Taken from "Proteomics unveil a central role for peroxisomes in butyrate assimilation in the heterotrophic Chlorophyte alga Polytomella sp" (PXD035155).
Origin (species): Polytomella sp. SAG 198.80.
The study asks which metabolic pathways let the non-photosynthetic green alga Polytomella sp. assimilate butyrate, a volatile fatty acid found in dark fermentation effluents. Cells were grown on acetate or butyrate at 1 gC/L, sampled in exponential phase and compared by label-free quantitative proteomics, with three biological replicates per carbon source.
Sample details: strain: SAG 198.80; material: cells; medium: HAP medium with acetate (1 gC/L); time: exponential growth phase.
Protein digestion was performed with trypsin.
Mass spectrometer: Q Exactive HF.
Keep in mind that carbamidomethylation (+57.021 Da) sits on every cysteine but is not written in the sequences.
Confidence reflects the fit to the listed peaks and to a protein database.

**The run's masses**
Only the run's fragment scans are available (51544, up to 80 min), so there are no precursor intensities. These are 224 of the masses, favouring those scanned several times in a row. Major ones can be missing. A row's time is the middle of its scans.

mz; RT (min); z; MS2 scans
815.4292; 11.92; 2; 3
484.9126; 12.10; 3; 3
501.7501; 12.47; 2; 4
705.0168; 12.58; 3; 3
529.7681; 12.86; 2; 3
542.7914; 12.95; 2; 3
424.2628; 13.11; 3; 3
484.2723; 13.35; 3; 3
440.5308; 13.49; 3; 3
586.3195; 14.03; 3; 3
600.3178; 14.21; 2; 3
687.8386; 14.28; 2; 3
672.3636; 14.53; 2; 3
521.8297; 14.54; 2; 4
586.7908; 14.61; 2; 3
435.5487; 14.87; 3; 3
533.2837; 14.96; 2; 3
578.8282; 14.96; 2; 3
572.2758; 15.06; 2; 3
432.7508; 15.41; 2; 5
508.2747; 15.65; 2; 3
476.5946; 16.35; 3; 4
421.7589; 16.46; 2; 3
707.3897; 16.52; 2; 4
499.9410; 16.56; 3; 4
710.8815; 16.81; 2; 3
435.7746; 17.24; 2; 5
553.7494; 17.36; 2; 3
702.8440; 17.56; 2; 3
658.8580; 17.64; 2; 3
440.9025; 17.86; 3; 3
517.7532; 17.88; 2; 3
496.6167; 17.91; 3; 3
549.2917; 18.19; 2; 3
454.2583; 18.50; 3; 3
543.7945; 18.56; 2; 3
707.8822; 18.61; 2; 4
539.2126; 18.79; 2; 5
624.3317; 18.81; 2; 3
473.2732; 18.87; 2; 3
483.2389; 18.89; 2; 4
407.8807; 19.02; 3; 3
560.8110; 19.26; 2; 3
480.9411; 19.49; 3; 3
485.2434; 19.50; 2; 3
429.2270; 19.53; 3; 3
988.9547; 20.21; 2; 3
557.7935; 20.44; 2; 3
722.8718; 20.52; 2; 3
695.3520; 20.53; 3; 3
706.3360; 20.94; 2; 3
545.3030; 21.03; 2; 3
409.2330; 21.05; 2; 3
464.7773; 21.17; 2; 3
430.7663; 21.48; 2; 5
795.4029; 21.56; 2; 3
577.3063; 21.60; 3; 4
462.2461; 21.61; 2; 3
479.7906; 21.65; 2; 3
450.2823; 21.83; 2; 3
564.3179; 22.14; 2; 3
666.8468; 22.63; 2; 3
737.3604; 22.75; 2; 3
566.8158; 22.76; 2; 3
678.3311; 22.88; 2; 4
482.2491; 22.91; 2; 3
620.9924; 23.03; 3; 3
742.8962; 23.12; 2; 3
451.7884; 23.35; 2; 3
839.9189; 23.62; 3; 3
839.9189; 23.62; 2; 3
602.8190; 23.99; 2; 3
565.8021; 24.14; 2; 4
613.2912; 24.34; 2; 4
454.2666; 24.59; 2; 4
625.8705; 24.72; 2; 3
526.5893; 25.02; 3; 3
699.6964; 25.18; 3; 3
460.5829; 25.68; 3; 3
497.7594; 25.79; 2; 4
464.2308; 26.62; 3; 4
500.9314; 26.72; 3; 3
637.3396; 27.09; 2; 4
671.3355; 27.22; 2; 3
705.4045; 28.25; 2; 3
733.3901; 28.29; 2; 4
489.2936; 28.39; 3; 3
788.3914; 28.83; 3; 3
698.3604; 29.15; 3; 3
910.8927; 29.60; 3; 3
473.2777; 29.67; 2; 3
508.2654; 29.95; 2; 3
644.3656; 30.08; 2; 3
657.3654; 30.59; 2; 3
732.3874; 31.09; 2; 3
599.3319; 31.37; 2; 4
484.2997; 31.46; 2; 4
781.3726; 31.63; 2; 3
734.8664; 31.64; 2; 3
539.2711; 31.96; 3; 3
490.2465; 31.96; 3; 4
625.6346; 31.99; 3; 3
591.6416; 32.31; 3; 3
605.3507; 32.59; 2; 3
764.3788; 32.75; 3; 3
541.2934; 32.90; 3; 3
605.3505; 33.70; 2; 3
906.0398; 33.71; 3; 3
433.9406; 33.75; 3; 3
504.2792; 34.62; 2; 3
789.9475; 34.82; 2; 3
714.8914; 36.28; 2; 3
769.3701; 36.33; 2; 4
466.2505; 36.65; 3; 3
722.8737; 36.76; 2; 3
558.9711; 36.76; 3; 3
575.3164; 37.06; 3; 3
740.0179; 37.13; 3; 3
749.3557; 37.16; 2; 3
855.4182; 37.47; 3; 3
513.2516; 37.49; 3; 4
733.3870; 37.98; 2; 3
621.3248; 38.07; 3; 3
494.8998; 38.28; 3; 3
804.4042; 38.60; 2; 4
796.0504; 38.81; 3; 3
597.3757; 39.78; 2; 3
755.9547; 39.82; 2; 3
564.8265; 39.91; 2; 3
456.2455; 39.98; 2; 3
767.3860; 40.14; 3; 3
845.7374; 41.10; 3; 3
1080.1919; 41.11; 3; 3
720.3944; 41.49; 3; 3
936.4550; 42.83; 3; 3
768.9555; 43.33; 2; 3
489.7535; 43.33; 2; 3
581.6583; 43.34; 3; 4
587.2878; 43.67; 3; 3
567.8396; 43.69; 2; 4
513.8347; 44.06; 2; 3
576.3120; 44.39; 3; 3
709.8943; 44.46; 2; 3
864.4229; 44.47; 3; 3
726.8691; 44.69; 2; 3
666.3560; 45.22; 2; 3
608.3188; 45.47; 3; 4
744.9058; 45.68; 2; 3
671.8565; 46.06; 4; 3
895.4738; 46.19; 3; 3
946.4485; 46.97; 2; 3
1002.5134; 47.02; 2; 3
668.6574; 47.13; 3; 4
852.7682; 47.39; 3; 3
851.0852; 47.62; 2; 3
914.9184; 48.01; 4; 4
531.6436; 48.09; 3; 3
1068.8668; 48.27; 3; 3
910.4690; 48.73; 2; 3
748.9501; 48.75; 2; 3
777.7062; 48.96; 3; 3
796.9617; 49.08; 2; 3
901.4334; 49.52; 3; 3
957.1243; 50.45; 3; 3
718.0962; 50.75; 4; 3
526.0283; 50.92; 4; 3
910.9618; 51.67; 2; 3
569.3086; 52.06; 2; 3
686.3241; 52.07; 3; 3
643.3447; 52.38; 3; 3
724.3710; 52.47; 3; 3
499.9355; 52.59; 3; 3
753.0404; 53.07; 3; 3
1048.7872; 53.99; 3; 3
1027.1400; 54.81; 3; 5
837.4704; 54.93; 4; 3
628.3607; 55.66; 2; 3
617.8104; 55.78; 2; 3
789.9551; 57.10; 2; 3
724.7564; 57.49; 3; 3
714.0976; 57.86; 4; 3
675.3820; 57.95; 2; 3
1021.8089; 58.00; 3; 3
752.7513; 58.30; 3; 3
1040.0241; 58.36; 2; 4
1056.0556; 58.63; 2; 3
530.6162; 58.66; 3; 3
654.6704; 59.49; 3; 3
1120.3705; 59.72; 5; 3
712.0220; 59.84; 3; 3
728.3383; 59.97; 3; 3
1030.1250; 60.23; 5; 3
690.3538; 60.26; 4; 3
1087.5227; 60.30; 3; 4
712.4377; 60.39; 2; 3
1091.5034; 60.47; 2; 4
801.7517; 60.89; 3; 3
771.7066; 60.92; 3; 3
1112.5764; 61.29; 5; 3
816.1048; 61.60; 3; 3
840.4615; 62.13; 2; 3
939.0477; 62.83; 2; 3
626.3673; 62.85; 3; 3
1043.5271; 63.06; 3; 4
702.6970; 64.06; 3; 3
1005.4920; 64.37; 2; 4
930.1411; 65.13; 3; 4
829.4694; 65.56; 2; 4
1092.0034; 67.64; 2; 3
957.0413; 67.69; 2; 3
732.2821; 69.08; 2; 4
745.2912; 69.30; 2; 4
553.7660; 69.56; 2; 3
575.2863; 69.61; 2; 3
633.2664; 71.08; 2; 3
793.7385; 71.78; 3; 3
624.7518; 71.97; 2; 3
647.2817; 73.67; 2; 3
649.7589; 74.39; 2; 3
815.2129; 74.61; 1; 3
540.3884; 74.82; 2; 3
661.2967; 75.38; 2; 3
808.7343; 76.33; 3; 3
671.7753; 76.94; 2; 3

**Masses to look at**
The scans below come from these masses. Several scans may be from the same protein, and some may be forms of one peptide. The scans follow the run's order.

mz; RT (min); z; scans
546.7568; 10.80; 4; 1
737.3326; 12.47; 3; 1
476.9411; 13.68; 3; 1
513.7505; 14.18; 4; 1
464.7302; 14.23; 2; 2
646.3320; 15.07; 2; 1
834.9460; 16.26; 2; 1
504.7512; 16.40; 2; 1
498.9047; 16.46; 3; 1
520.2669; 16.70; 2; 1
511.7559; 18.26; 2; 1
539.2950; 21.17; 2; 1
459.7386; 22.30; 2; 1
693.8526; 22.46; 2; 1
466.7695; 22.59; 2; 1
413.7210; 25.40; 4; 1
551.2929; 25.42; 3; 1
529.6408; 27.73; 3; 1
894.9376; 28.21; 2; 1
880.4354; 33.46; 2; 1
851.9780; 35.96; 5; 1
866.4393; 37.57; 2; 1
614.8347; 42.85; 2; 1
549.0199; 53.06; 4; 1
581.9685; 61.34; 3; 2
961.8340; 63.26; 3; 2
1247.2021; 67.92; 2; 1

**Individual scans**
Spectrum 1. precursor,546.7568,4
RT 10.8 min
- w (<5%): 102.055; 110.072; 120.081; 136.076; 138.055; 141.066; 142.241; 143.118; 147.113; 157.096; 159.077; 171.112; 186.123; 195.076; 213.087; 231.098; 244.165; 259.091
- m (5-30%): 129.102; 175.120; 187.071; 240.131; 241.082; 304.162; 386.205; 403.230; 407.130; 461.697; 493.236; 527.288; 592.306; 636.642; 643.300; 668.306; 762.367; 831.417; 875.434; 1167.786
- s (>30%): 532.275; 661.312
Top candidate: EEGEEKEHAGKEAVEEVER
Estimated probability: 0.90
Fragment assignments: 102.055 a1 | 110.072 imm H | 143.118 AV-CO internal | 159.077 EG-CO internal | 171.112 AV internal | 175.120 y1 | 186.123 GK internal | 187.071 EG internal | 231.098 a2 | 241.082 b2-H2O | 259.091 b2 | 304.162 y2 | 386.205 y3-NH3 | 403.230 y3 | 532.275 y4 | 643.300 y5-H2O | 661.312 y5 | 668.306 b12-H2O++ | 762.367 b14++ | 831.417 y7

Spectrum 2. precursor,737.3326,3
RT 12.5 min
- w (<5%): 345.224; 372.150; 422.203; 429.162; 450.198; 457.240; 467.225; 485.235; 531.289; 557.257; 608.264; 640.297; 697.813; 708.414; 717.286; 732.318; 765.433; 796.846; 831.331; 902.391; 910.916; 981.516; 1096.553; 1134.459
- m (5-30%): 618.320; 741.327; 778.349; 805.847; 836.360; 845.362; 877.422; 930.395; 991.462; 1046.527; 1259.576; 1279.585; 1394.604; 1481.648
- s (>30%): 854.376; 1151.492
Top candidate: GSGTSIPESDKCNVCSGEGLR
Estimated probability: 0.99
Fragment assignments: 345.224 y3 | 372.150 b5-H2O | 429.162 PESD internal | 457.240 y4-NH3 | 485.235 b6-H2O | 531.289 y5 | 557.257 PESDK internal | 618.320 y6 | 640.297 y11++ | 697.813 y12++ | 717.286 PESDKC internal | 732.318 y13-H2O++ | 741.327 y13++ | 778.349 y7 | 805.847 y14++ | 845.362 y15-H2O++ | 854.376 y15++ | 877.422 y8 | 910.916 y16++ | 991.462 y9 | 1134.459 y10-NH3 | 1151.492 y10 | 1279.585 y11 | 1394.604 y12 | 1481.648 y13

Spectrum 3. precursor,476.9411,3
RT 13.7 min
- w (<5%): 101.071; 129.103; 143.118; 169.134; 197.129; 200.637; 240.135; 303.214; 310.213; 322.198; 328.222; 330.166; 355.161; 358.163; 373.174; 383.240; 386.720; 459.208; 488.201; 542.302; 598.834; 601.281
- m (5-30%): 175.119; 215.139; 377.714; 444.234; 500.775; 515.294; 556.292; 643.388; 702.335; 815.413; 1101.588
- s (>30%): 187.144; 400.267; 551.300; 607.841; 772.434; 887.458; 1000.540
Top candidate: TLLTLDEKDPKR
Estimated probability: 0.99
Fragment assignments: 175.119 y1 | 187.144 a2 | 197.129 b2-H2O | 200.637 y3++ | 215.139 b2 | 303.214 y2 | 310.213 b3-H2O | 322.198 y5++ | 328.222 b3 | 330.166 TLD internal | 355.161 DEK-H2O internal | 358.163 LDE internal | 373.174 DEK internal | 377.714 y6-H2O++ | 383.240 y3-NH3 | 386.720 y6++ | 400.267 y3 | 444.234 y7++ | 459.208 TLDE internal | 488.201 DEKD internal | 500.775 y8++ | 515.294 y4 | 551.300 y9++ | 598.834 y10-H2O++ | 607.841 y10++ | 643.388 y5 | 772.434 y6 | 887.458 y7 | 1000.540 y8 | 1101.588 y9

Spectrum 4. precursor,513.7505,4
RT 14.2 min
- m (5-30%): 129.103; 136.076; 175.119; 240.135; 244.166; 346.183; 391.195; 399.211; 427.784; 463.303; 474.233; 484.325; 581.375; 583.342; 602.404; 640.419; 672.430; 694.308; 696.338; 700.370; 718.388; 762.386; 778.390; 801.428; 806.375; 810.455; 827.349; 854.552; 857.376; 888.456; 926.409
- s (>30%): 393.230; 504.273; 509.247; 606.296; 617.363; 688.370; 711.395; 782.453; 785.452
Top candidate: VDSQKHIDFSTTSPYGGGR
Estimated probability: 0.60
Fragment assignments: 136.076 imm Y | 175.119 y1 | 346.183 y4 | 509.247 y5 | 606.296 y6

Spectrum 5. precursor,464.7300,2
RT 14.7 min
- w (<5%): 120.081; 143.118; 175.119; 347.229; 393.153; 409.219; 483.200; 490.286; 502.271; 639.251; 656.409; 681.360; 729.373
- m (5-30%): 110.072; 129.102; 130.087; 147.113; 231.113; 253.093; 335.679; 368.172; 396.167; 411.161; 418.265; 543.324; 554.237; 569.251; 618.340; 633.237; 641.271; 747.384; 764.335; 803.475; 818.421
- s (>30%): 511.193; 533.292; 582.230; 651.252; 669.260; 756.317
Top candidate: [-17.0265]-QFHDASIK
Estimated probability: 0.99
Fragment assignments: 110.072 imm H | 120.081 imm F | 129.102 y1-H2O | 130.087 y1-NH3 | 147.113 y1 | 231.113 a2 | 253.093 HD internal | 335.679 y6++ | 347.229 y3 | 368.172 a3 | 396.167 b3 | 411.161 HDAS internal | 418.265 y4 | 483.200 a4 | 511.193 b4 | 533.292 y5 | 554.237 a5 | 582.230 b5 | 641.271 a6 | 651.252 b6-H2O | 669.260 b6 | 764.335 b7-H2O

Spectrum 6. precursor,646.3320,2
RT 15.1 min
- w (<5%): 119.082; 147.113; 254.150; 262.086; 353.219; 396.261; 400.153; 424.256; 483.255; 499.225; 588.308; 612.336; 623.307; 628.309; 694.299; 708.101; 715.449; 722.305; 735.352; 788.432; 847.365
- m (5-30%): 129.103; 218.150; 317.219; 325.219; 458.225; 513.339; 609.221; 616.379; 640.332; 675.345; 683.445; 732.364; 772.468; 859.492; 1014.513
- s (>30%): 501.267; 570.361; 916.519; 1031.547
Top candidate: TCNGSGVTVQIR
Estimated probability: 0.99
Fragment assignments: 262.086 b2 | 616.379 y5 | 715.449 y6 | 772.468 y7 | 859.492 y8 | 916.519 y9

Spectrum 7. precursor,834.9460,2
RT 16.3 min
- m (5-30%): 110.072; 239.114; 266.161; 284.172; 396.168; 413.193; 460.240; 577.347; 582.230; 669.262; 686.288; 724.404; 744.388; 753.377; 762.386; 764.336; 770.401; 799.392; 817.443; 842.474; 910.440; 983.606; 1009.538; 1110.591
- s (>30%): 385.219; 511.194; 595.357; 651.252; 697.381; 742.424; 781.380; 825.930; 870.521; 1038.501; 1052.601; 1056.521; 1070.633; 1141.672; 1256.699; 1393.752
Top candidate: QFHDASIKFPITHK
Estimated probability: 0.99
Fragment assignments: 110.072 imm H | 239.114 TH internal | 266.161 y2-H2O | 284.172 y2 | 385.219 y3 | 396.168 b3-NH3 | 413.193 b3 | 511.194 b4-NH3 | 577.347 y5-H2O | 582.230 b5-NH3 | 595.357 y5 | 669.262 b6-NH3 | 686.288 b6 | 697.381 y12++ | 742.424 y6 | 753.377 b13-NH3++ | 870.521 y7 | 910.440 b8-NH3 | 983.606 y8 | 1056.521 b9-H2O | 1070.633 y9 | 1141.672 y10 | 1256.699 y11 | 1393.752 y12

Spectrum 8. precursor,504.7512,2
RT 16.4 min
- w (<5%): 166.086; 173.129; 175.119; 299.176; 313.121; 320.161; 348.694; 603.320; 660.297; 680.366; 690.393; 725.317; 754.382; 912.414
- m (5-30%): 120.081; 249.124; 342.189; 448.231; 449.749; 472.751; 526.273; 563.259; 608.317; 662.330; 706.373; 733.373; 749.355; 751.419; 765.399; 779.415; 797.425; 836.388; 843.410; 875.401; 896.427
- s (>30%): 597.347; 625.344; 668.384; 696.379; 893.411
Top candidate: ANRPSVAM[+15.9949]F
Estimated probability: 0.99
Fragment assignments: 120.081 imm F | 166.086 y1 | 249.124 y2-CH4SO | 313.121 y2 | 320.161 y3-CH4SO | 342.189 b3 | 348.694 b7++ | 472.751 p-CH4SO++ | 526.273 b5 | 597.347 a6 | 608.317 b6-NH3 | 625.344 b6 | 668.384 a7 | 696.379 b7 | 779.415 b8-CH4SO | 843.410 b8

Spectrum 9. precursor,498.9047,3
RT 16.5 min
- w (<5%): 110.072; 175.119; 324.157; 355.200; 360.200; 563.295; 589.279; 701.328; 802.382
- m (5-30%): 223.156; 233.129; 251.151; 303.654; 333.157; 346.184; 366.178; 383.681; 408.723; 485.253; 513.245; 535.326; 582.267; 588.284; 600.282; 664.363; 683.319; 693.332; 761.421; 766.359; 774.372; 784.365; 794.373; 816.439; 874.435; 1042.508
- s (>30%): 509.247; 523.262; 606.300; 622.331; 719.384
Top candidate: HIDFSTTSPYGGGR
Estimated probability: 0.99
Fragment assignments: 110.072 imm H | 175.119 y1 | 223.156 a2 | 251.151 b2 | 303.654 y6++ | 346.184 y4 | 366.178 b3 | 485.253 a4 | 509.247 y5 | 513.245 b4 | 582.267 b5-H2O | 589.279 y6-NH3 | 600.282 b5 | 606.300 y6 | 683.319 b6-H2O | 693.332 y7 | 701.328 b6 | 784.365 b7-H2O | 794.373 y8 | 802.382 b7

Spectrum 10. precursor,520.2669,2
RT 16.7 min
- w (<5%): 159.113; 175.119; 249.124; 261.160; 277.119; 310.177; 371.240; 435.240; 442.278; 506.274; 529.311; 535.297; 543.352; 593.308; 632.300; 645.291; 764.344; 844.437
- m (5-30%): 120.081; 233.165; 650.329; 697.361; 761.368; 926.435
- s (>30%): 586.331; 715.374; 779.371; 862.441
Top candidate: IFEGSALM[+15.9949]R
Estimated probability: 0.99
Fragment assignments: 120.081 imm F | 175.119 y1 | 233.165 a2 | 261.160 b2 | 371.240 y3-CH4SO | 435.240 y3 | 442.278 y4-CH4SO | 506.274 y4 | 529.311 y5-CH4SO | 586.331 y6-CH4SO | 593.308 y5 | 650.329 y6 | 715.374 y7-CH4SO | 761.368 y7-H2O | 779.371 y7 | 862.441 y8-CH4SO | 926.435 y8

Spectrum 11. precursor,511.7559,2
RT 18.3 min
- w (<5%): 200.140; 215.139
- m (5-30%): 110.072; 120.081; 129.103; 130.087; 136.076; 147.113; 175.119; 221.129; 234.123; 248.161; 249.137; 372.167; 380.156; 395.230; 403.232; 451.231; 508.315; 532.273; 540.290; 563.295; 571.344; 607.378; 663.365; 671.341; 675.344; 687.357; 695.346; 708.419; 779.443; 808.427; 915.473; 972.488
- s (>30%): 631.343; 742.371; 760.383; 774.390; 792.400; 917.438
Top candidate: TFSFHVER
Estimated probability: 0.99
Fragment assignments: 110.072 imm H | 120.081 imm F | 175.119 y1 | 221.129 a2 | 372.167 SFH internal | 403.232 y3 | 540.290 y4 | 687.357 y5 | 774.390 y6

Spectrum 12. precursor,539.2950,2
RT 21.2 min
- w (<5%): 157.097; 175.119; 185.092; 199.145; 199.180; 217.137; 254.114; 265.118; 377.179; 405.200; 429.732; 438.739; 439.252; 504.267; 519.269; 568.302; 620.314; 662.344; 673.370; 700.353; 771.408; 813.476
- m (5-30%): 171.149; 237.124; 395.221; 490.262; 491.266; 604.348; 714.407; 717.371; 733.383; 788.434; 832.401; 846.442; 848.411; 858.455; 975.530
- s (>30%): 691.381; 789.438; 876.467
Top candidate: TYVPLVEEK
Estimated probability: 0.70
Fragment assignments: 237.124 a2 | 265.118 b2 | 405.200 y3 | 504.267 y4 | 714.407 y6 | 813.476 y7

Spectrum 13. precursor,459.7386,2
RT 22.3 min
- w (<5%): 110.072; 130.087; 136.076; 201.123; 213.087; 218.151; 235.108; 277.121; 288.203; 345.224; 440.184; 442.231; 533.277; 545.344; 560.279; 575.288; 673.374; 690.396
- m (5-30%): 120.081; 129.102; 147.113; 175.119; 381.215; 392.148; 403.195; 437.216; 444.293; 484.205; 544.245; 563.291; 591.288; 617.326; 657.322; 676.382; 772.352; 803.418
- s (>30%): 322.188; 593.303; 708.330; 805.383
Top candidate: LPDGVDFR
Estimated probability: 0.95
Fragment assignments: 120.081 imm F | 175.119 y1 | 213.087 PD internal | 322.188 y2 | 403.195 y7++ | 437.216 y3 | 484.205 PDGVD internal | 575.288 y5-H2O | 593.303 y5 | 708.330 y6 | 805.383 y7

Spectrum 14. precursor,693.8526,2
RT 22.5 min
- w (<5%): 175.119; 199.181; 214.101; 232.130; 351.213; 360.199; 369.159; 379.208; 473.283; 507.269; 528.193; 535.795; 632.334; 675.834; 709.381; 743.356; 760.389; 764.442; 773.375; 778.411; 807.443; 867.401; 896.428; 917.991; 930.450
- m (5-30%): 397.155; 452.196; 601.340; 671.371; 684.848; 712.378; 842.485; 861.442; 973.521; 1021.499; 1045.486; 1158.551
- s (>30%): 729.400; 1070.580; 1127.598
Top candidate: QMGPMIQQIQGR
Estimated probability: 0.99
Fragment assignments: 175.119 y1 | 360.199 y3 | 397.155 b4-NH3 | 473.283 y4 | 528.193 b5-NH3 | 535.795 y9++ | 601.340 y5 | 684.848 p-H2O++ | 712.378 y6-NH3 | 729.400 y6 | 842.485 y7 | 973.521 y8 | 1070.580 y9 | 1127.598 y10

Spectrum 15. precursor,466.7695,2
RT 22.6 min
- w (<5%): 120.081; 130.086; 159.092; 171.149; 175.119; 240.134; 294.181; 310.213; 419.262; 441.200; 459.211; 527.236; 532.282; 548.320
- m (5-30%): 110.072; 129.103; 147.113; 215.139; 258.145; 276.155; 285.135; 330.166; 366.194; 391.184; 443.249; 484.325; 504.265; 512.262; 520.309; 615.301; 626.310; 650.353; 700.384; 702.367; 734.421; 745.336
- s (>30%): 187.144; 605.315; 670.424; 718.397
Against scan 3, this peptide measures about 496.28 Da lighter. Shared peaks include that scan's b2. Shifted by that mass: that scan's y5 to 147.113 (y1 here), y6 to 276.155 (y2 here), y7 to 391.184 (y3 here), y8 to 504.265 (y4 here), y9 to 605.315 (y5 here).
Top candidate: TLLTLDEK
Estimated probability: 0.99
Fragment assignments: 129.103 y1-H2O | 130.086 y1-NH3 | 147.113 y1 | 187.144 a2 | 215.139 b2 | 258.145 y2-H2O | 276.155 y2 | 310.213 b3-H2O | 330.166 TLD internal | 391.184 y3 | 443.249 LTLD internal | 459.211 TLDE internal | 504.265 y4 | 605.315 y5 | 700.384 y6-H2O | 718.397 y6

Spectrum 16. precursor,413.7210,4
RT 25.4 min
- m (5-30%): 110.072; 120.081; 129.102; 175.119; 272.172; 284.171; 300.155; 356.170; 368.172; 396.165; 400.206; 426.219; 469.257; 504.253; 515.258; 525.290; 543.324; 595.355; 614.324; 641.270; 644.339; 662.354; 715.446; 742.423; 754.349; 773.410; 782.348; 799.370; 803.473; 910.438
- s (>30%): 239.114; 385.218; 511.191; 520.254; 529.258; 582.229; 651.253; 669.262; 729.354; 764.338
Against scan 7, this peptide measures about 17.02 Da lighter. Recurring here: scan 7's y2, y3, y5 and y6. Moved by the same mass: that scan's b3 to 396.165, b6 to 669.262.
Top candidate: [-17.0265]-QFHDASIKFPITHK
Estimated probability: 0.99
Fragment assignments: 110.072 imm H | 120.081 imm F | 129.102 y1-H2O | 239.114 TH internal | 284.171 y2 | 368.172 a3 | 385.218 y3 | 396.165 b3 | 511.191 b4 | 520.254 b9-H2O++ | 529.258 b9++ | 582.229 b5 | 595.355 y5 | 641.270 a6 | 651.253 b6-H2O | 669.262 b6 | 742.423 y6 | 754.349 a7 | 764.338 b7-H2O | 782.348 b7 | 910.438 b8

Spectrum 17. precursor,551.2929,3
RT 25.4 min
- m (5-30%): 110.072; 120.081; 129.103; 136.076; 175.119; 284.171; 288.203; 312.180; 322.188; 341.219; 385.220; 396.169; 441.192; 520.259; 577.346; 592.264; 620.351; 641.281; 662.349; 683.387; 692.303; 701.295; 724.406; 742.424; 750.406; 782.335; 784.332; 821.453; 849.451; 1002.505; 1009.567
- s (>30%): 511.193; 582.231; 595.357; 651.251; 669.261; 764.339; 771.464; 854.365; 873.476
The same neutral mass as scan 16, at another charge and at about the same time. The peaks in common include that scan's b4, b5, b6, b7, y2, y3, y5 and y6.
Top candidate: [-17.0265]-QFHDASIKFPITHK
Estimated probability: 0.99
Fragment assignments: 110.072 imm H | 120.081 imm F | 129.103 y1-H2O | 284.171 y2 | 385.220 y3 | 396.169 b3 | 511.193 b4 | 520.259 b9-H2O++ | 577.346 y5-H2O | 582.231 b5 | 595.357 y5 | 651.251 b6-H2O | 669.261 b6 | 724.406 y6-H2O | 742.424 y6 | 764.339 b7-H2O | 782.335 b7

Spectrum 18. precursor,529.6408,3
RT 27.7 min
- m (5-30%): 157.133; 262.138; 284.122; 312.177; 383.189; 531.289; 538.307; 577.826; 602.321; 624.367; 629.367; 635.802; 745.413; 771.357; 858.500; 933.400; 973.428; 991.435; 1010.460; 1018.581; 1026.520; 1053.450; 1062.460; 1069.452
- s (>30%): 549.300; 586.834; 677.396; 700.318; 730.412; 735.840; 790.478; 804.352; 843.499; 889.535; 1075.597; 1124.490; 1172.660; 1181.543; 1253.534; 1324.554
Top candidate: ITSLPGEVIKPGTFK
Estimated probability: 0.99
Fragment assignments: 284.122 PGE internal | 383.189 PGEV internal | 531.289 y5-H2O | 538.307 y10++ | 549.300 y5 | 577.826 y11-H2O++ | 586.834 y11++ | 624.367 PGEVIK internal | 677.396 y6 | 790.478 y7 | 1018.581 y9 | 1172.660 y11

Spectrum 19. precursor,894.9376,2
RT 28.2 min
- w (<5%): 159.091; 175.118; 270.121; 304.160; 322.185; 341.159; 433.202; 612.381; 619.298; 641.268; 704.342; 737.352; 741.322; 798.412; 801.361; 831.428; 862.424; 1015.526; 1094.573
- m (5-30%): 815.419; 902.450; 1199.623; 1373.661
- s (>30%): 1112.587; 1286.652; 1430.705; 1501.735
Top candidate: WTAGSSSPLSPVSVEER
Estimated probability: 0.99
Fragment assignments: 159.091 imm W | 175.118 y1 | 270.121 b2-H2O | 304.160 y2 | 341.159 b3-H2O | 433.202 y3 | 619.298 y5 | 815.419 y7 | 902.450 y8 | 1015.526 y9 | 1094.573 y10-H2O | 1112.587 y10 | 1199.623 y11 | 1286.652 y12 | 1373.661 y13 | 1430.705 y14 | 1501.735 y15

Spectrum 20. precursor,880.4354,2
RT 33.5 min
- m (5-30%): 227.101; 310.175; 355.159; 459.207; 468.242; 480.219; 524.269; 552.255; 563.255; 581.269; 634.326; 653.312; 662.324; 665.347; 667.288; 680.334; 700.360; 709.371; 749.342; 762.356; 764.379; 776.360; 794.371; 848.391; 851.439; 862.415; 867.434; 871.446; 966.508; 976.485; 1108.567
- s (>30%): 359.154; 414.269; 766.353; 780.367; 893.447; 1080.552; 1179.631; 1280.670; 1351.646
Top candidate: DVQHTVNVTLEDVYK
Estimated probability: 0.99
Fragment assignments: 310.175 y2 | 459.207 TLED internal | 480.219 b4 | 524.269 y4 | 563.255 b5-H2O | 581.269 b5 | 653.312 y5 | 662.324 b6-H2O | 680.334 b6 | 700.360 y12-H2O++ | 709.371 y12++ | 776.360 b7-H2O | 794.371 b7 | 867.434 y7 | 871.446 p-H2O++ | 893.447 b8 | 966.508 y8 | 976.485 b9-H2O | 1080.552 y9 | 1179.631 y10 | 1280.670 y11 | 1351.646 b12

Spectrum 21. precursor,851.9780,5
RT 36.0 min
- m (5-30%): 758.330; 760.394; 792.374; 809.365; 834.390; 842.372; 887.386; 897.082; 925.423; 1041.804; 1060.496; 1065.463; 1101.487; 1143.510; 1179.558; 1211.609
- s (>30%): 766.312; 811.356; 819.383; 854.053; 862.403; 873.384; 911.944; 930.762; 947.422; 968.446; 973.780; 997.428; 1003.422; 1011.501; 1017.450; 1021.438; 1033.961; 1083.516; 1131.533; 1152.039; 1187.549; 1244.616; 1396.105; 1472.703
Top candidate: SVM[+15.9949]PM[+15.9949]TSPSANAMETEADAHVEDVHNFNTVHNIEEELK
Estimated probability: 0.70
Other candidates: SVMPM[+15.9949]TSPSANAM[+15.9949]ETEADAHVEDVHNFNTVHNIEEELK, probability 0.15; SVM[+15.9949]PMTSPSANAM[+15.9949]ETEADAHVEDVHNFNTVHNIEEELK, probability 0.05
Localization is not certain.
Fragment assignments (top candidate): 760.394 y6 | 766.312 b7 | 854.053 y22+++ | 862.403 y14++ | 897.082 y23+++ | 911.944 y15++ | 930.762 y24+++ | 973.780 y25+++ | 1003.422 b10-H2O | 1011.501 y8 | 1017.450 y26+++ | 1021.438 b10 | 1083.516 y18++ | 1143.510 y19-NH3++ | 1152.039 y19++ | 1187.549 y20++ | 1211.609 y10 | 1472.703 y12

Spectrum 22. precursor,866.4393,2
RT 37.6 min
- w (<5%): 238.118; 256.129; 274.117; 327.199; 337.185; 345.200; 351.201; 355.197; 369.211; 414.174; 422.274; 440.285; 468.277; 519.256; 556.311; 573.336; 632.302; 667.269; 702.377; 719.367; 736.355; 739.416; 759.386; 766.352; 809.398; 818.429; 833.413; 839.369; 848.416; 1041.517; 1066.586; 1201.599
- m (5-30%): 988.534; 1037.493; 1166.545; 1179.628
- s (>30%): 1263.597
Top candidate: IPGTVPEGFMEPSTLR picked at isotope +1
Estimated probability: 0.99
Fragment assignments: 238.118 PGT-H2O internal | 256.129 PGT internal | 351.201 b4-H2O | 355.197 PGTV internal | 369.211 b4 | 440.285 a5 | 468.277 b5 | 519.256 y9++ | 556.311 y5-NH3 | 573.336 y5 | 632.302 y11++ | 702.377 y6 | 809.398 y15++ | 833.413 y7 | 1166.545 y10 | 1263.597 y11

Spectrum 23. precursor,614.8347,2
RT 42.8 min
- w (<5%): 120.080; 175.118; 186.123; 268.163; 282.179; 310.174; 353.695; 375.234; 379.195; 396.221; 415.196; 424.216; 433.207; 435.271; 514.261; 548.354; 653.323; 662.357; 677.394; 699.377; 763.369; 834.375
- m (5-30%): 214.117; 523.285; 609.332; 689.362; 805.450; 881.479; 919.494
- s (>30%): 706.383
Top candidate: [-17.0265]-QVVNVPSFTVR
Estimated probability: 0.99
Fragment assignments: 120.080 imm F | 175.118 y1 | 186.123 VN-CO internal | 214.117 VN internal | 282.179 a3 | 310.174 b3 | 353.695 y6++ | 375.234 y3 | 396.221 a4 | 424.216 b4 | 433.207 PSFT internal | 523.285 b5 | 609.332 y5 | 689.362 b7-H2O | 706.383 y6 | 805.450 y7 | 919.494 y8
Further peaks fit a co-eluting peptide: ANKDAEAEEGFEILFR (3+, m/z 613.63): 435.271 y3 | 548.354 y4 | 677.394 y5 | 881.479 y7

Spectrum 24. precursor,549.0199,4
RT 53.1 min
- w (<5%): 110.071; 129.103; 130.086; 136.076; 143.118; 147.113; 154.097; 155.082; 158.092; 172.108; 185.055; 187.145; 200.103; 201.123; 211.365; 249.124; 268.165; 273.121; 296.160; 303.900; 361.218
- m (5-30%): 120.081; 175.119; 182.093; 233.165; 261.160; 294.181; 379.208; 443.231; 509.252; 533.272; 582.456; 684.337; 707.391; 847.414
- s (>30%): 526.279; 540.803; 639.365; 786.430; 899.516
Top candidate: no peptide assigned

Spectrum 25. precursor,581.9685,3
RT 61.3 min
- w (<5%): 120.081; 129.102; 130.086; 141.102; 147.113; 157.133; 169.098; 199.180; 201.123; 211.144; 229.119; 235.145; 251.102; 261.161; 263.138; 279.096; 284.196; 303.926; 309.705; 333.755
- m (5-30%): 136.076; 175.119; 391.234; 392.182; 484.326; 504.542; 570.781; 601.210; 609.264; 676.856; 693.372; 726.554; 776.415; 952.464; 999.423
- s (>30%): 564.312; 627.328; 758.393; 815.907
Top candidate: LDYVLALSPADFLER with a sodium ion in place of a proton (+21.982 Da) (unlocalised)
Estimated probability: 0.90
Fragment assignments: 120.081 imm F | 136.076 imm Y | 141.102 PA-CO internal | 169.098 PA internal | 175.119 y1 | 201.123 a2 | 229.119 b2 | 235.145 YV-CO internal | 251.102 DY-CO internal | 261.161 FL internal | 263.138 YV internal | 279.096 DY internal | 284.196 VLA internal | 392.182 b3 | 564.312 y4 | 570.781 y10++ | 627.328 y11++ | 676.856 y12++ | 758.393 y13++ | 815.907 y14++

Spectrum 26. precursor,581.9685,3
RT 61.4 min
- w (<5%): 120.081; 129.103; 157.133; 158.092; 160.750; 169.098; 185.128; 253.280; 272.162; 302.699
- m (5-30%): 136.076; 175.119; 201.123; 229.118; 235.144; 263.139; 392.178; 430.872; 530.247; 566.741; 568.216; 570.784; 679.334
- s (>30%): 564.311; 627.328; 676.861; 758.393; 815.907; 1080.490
Same precursor as scan 25 and at about the same time. The peaks in common include scan 25's b3, y1, y4, y10++, y11++, y12++, y13++ and y14++.
Top candidate: LDYVLALSPADFLER, carrying a sodium ion in place of a proton (+21.982 Da) at an undetermined site
Estimated probability: 0.90
Fragment assignments: 120.081 imm F | 136.076 imm Y | 157.133 LA-CO internal | 158.092 y1-NH3 | 169.098 PA internal | 175.119 y1 | 185.128 LA internal | 201.123 a2 | 229.118 b2 | 235.144 YV-CO internal | 263.139 YV internal | 272.162 ALS internal | 392.178 b3 | 564.311 y4 | 570.784 y10++ | 627.328 y11++ | 676.861 y12++ | 758.393 y13++ | 815.907 y14++

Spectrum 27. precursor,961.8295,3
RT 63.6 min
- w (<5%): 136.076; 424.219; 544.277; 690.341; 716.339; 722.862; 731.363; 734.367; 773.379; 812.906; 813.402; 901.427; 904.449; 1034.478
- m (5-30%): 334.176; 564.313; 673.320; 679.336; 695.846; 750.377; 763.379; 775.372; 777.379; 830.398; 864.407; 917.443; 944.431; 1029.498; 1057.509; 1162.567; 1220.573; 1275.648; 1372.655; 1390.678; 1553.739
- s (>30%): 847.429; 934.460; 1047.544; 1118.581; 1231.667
Top candidate: YGLLNETQDKLDYVLALSPADFLER
Estimated probability: 0.99
Fragment assignments: 136.076 imm Y | 334.176 b3 | 424.219 y7++ | 544.277 b5-NH3 | 564.313 y4 | 673.320 b6-NH3 | 679.336 y5 | 690.341 b6 | 695.846 b12++ | 750.377 y6 | 773.379 b7-H2O | 777.379 b13++ | 830.398 y7-NH3 | 847.429 y7 | 917.443 y8-NH3 | 934.460 y8 | 1034.478 b9 | 1047.544 y9 | 1118.581 y10 | 1162.567 b10 | 1231.667 y11 | 1275.648 b11 | 1390.678 b12 | 1553.739 b13

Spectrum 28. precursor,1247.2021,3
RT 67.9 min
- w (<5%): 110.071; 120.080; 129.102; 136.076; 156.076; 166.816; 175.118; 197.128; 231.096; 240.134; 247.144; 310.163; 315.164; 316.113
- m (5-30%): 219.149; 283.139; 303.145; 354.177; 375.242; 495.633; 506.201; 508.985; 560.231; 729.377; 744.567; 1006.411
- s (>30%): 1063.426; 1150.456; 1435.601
Top candidate: no confident match

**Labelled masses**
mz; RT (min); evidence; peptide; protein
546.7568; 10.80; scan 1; EEGEEKEHAGKEAVEEVER; FAD-binding PCMH-type domain-containing protein (A0A7S0UPY4)
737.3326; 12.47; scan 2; GSGTSIPESDKCNVCSGEGLR; Uncharacterized protein (A0A7S0VLS2)
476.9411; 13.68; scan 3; TLLTLDEKDPKR; 40S ribosomal protein S9 (A0A7S0YU52)
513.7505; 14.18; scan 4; VDSQKHIDFSTTSPYGGGR (uncertain); 40S ribosomal protein S9 (A0A7S0YU52), if the peptide is right
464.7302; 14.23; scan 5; [-17.0265]-QFHDASIK; 60S ribosomal protein L18a (A0A7S0YJ75)
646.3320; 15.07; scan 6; TCNGSGVTVQIR; Uncharacterized protein (A0A7S0VLS2)
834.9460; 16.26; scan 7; QFHDASIKFPITHK; 60S ribosomal protein L18a (A0A7S0YJ75)
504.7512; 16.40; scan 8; ANRPSVAM[+15.9949]F; 60S ribosomal protein L18a (A0A7S0YJ75)
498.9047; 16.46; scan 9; HIDFSTTSPYGGGR; 40S ribosomal protein S9 (A0A7S0YU52)
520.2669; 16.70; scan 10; IFEGSALM[+15.9949]R; 40S ribosomal protein S9 (A0A7S0YU52)
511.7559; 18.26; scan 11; TFSFHVER; Uncharacterized protein (A0A7S0VLS2)
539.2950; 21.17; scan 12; TYVPLVEEK (uncertain); FAD-binding PCMH-type domain-containing protein (A0A7S0UPY4), if the peptide is right
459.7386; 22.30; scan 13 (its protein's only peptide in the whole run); LPDGVDFR; NFACT RNA-binding domain-containing protein (A0A7S0UUN2) (rests on one peptide)
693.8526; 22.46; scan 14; QMGPMIQQIQGR; Uncharacterized protein (A0A7S0VLS2)
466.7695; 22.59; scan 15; TLLTLDEK; 40S ribosomal protein S9 (A0A7S0YU52)
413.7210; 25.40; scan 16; [-17.0265]-QFHDASIKFPITHK; 60S ribosomal protein L18a (A0A7S0YJ75)
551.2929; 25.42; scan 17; [-17.0265]-QFHDASIKFPITHK; 60S ribosomal protein L18a (A0A7S0YJ75)
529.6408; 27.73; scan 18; ITSLPGEVIKPGTFK; Uncharacterized protein (A0A7S0VLS2)
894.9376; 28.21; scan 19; WTAGSSSPLSPVSVEER; FAD-binding PCMH-type domain-containing protein (A0A7S0UPY4)
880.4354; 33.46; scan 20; DVQHTVNVTLEDVYK; Uncharacterized protein (A0A7S0VLS2)
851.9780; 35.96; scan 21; SVM[+15.9949]PM[+15.9949]TSPSANAMETEADAHVEDVHNFNTVHNIEEELK (site uncertain); Uncharacterized protein (A0A7S0VLS2)
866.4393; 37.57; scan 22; IPGTVPEGFMEPSTLR picked at isotope +1; FAD-binding PCMH-type domain-containing protein (A0A7S0UPY4)
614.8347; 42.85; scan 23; [-17.0265]-QVVNVPSFTVR; 40S ribosomal protein S9 (A0A7S0YU52)
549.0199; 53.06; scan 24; no label; -
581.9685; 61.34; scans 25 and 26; LDYVLALSPADFLER + a sodium ion in place of a proton (+21.982 Da) (site open); 40S ribosomal protein S9 (A0A7S0YU52)
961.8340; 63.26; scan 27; YGLLNETQDKLDYVLALSPADFLER; 40S ribosomal protein S9 (A0A7S0YU52)
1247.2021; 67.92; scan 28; no label; -

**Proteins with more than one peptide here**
- Scans 1, 19 and 22: 3 peptides of FAD-binding PCMH-type domain-containing protein (PPAR00522_LOCUS5115, A0A7S0UPY4, Polytomella parva). These scans cover residues 62-77, 508-524 and 634-652 of its 722 residues. Scan 12 may belong here too.
- Scans 2, 6, 11, 14, 18, 20 and 21: 7 peptides of Uncharacterized protein (PPAR00522_LOCUS21770, A0A7S0VLS2, Polytomella parva). These scans cover residues 138-152, 184-207, 213-233, 238-245, 319-333 and 374-411 of its 447 residues.
- Scans 3, 9, 10, 15, 23, 25, 26 and 27: 7 peptides of 40S ribosomal protein S9 (PPAR00522_LOCUS22272, A0A7S0YU52, Polytomella parva). These scans cover residues 60-80, 85-109, 141-151 and 157-170 of its 189 residues. Scan 4 may belong here too.
- Scans 5, 7, 8, 16 and 17: 3 peptides of 60S ribosomal protein L18a (PPAR00522_LOCUS14045, A0A7S0YJ75, Polytomella parva). These scans cover residues 146-159 and 174-182 of its 182 residues.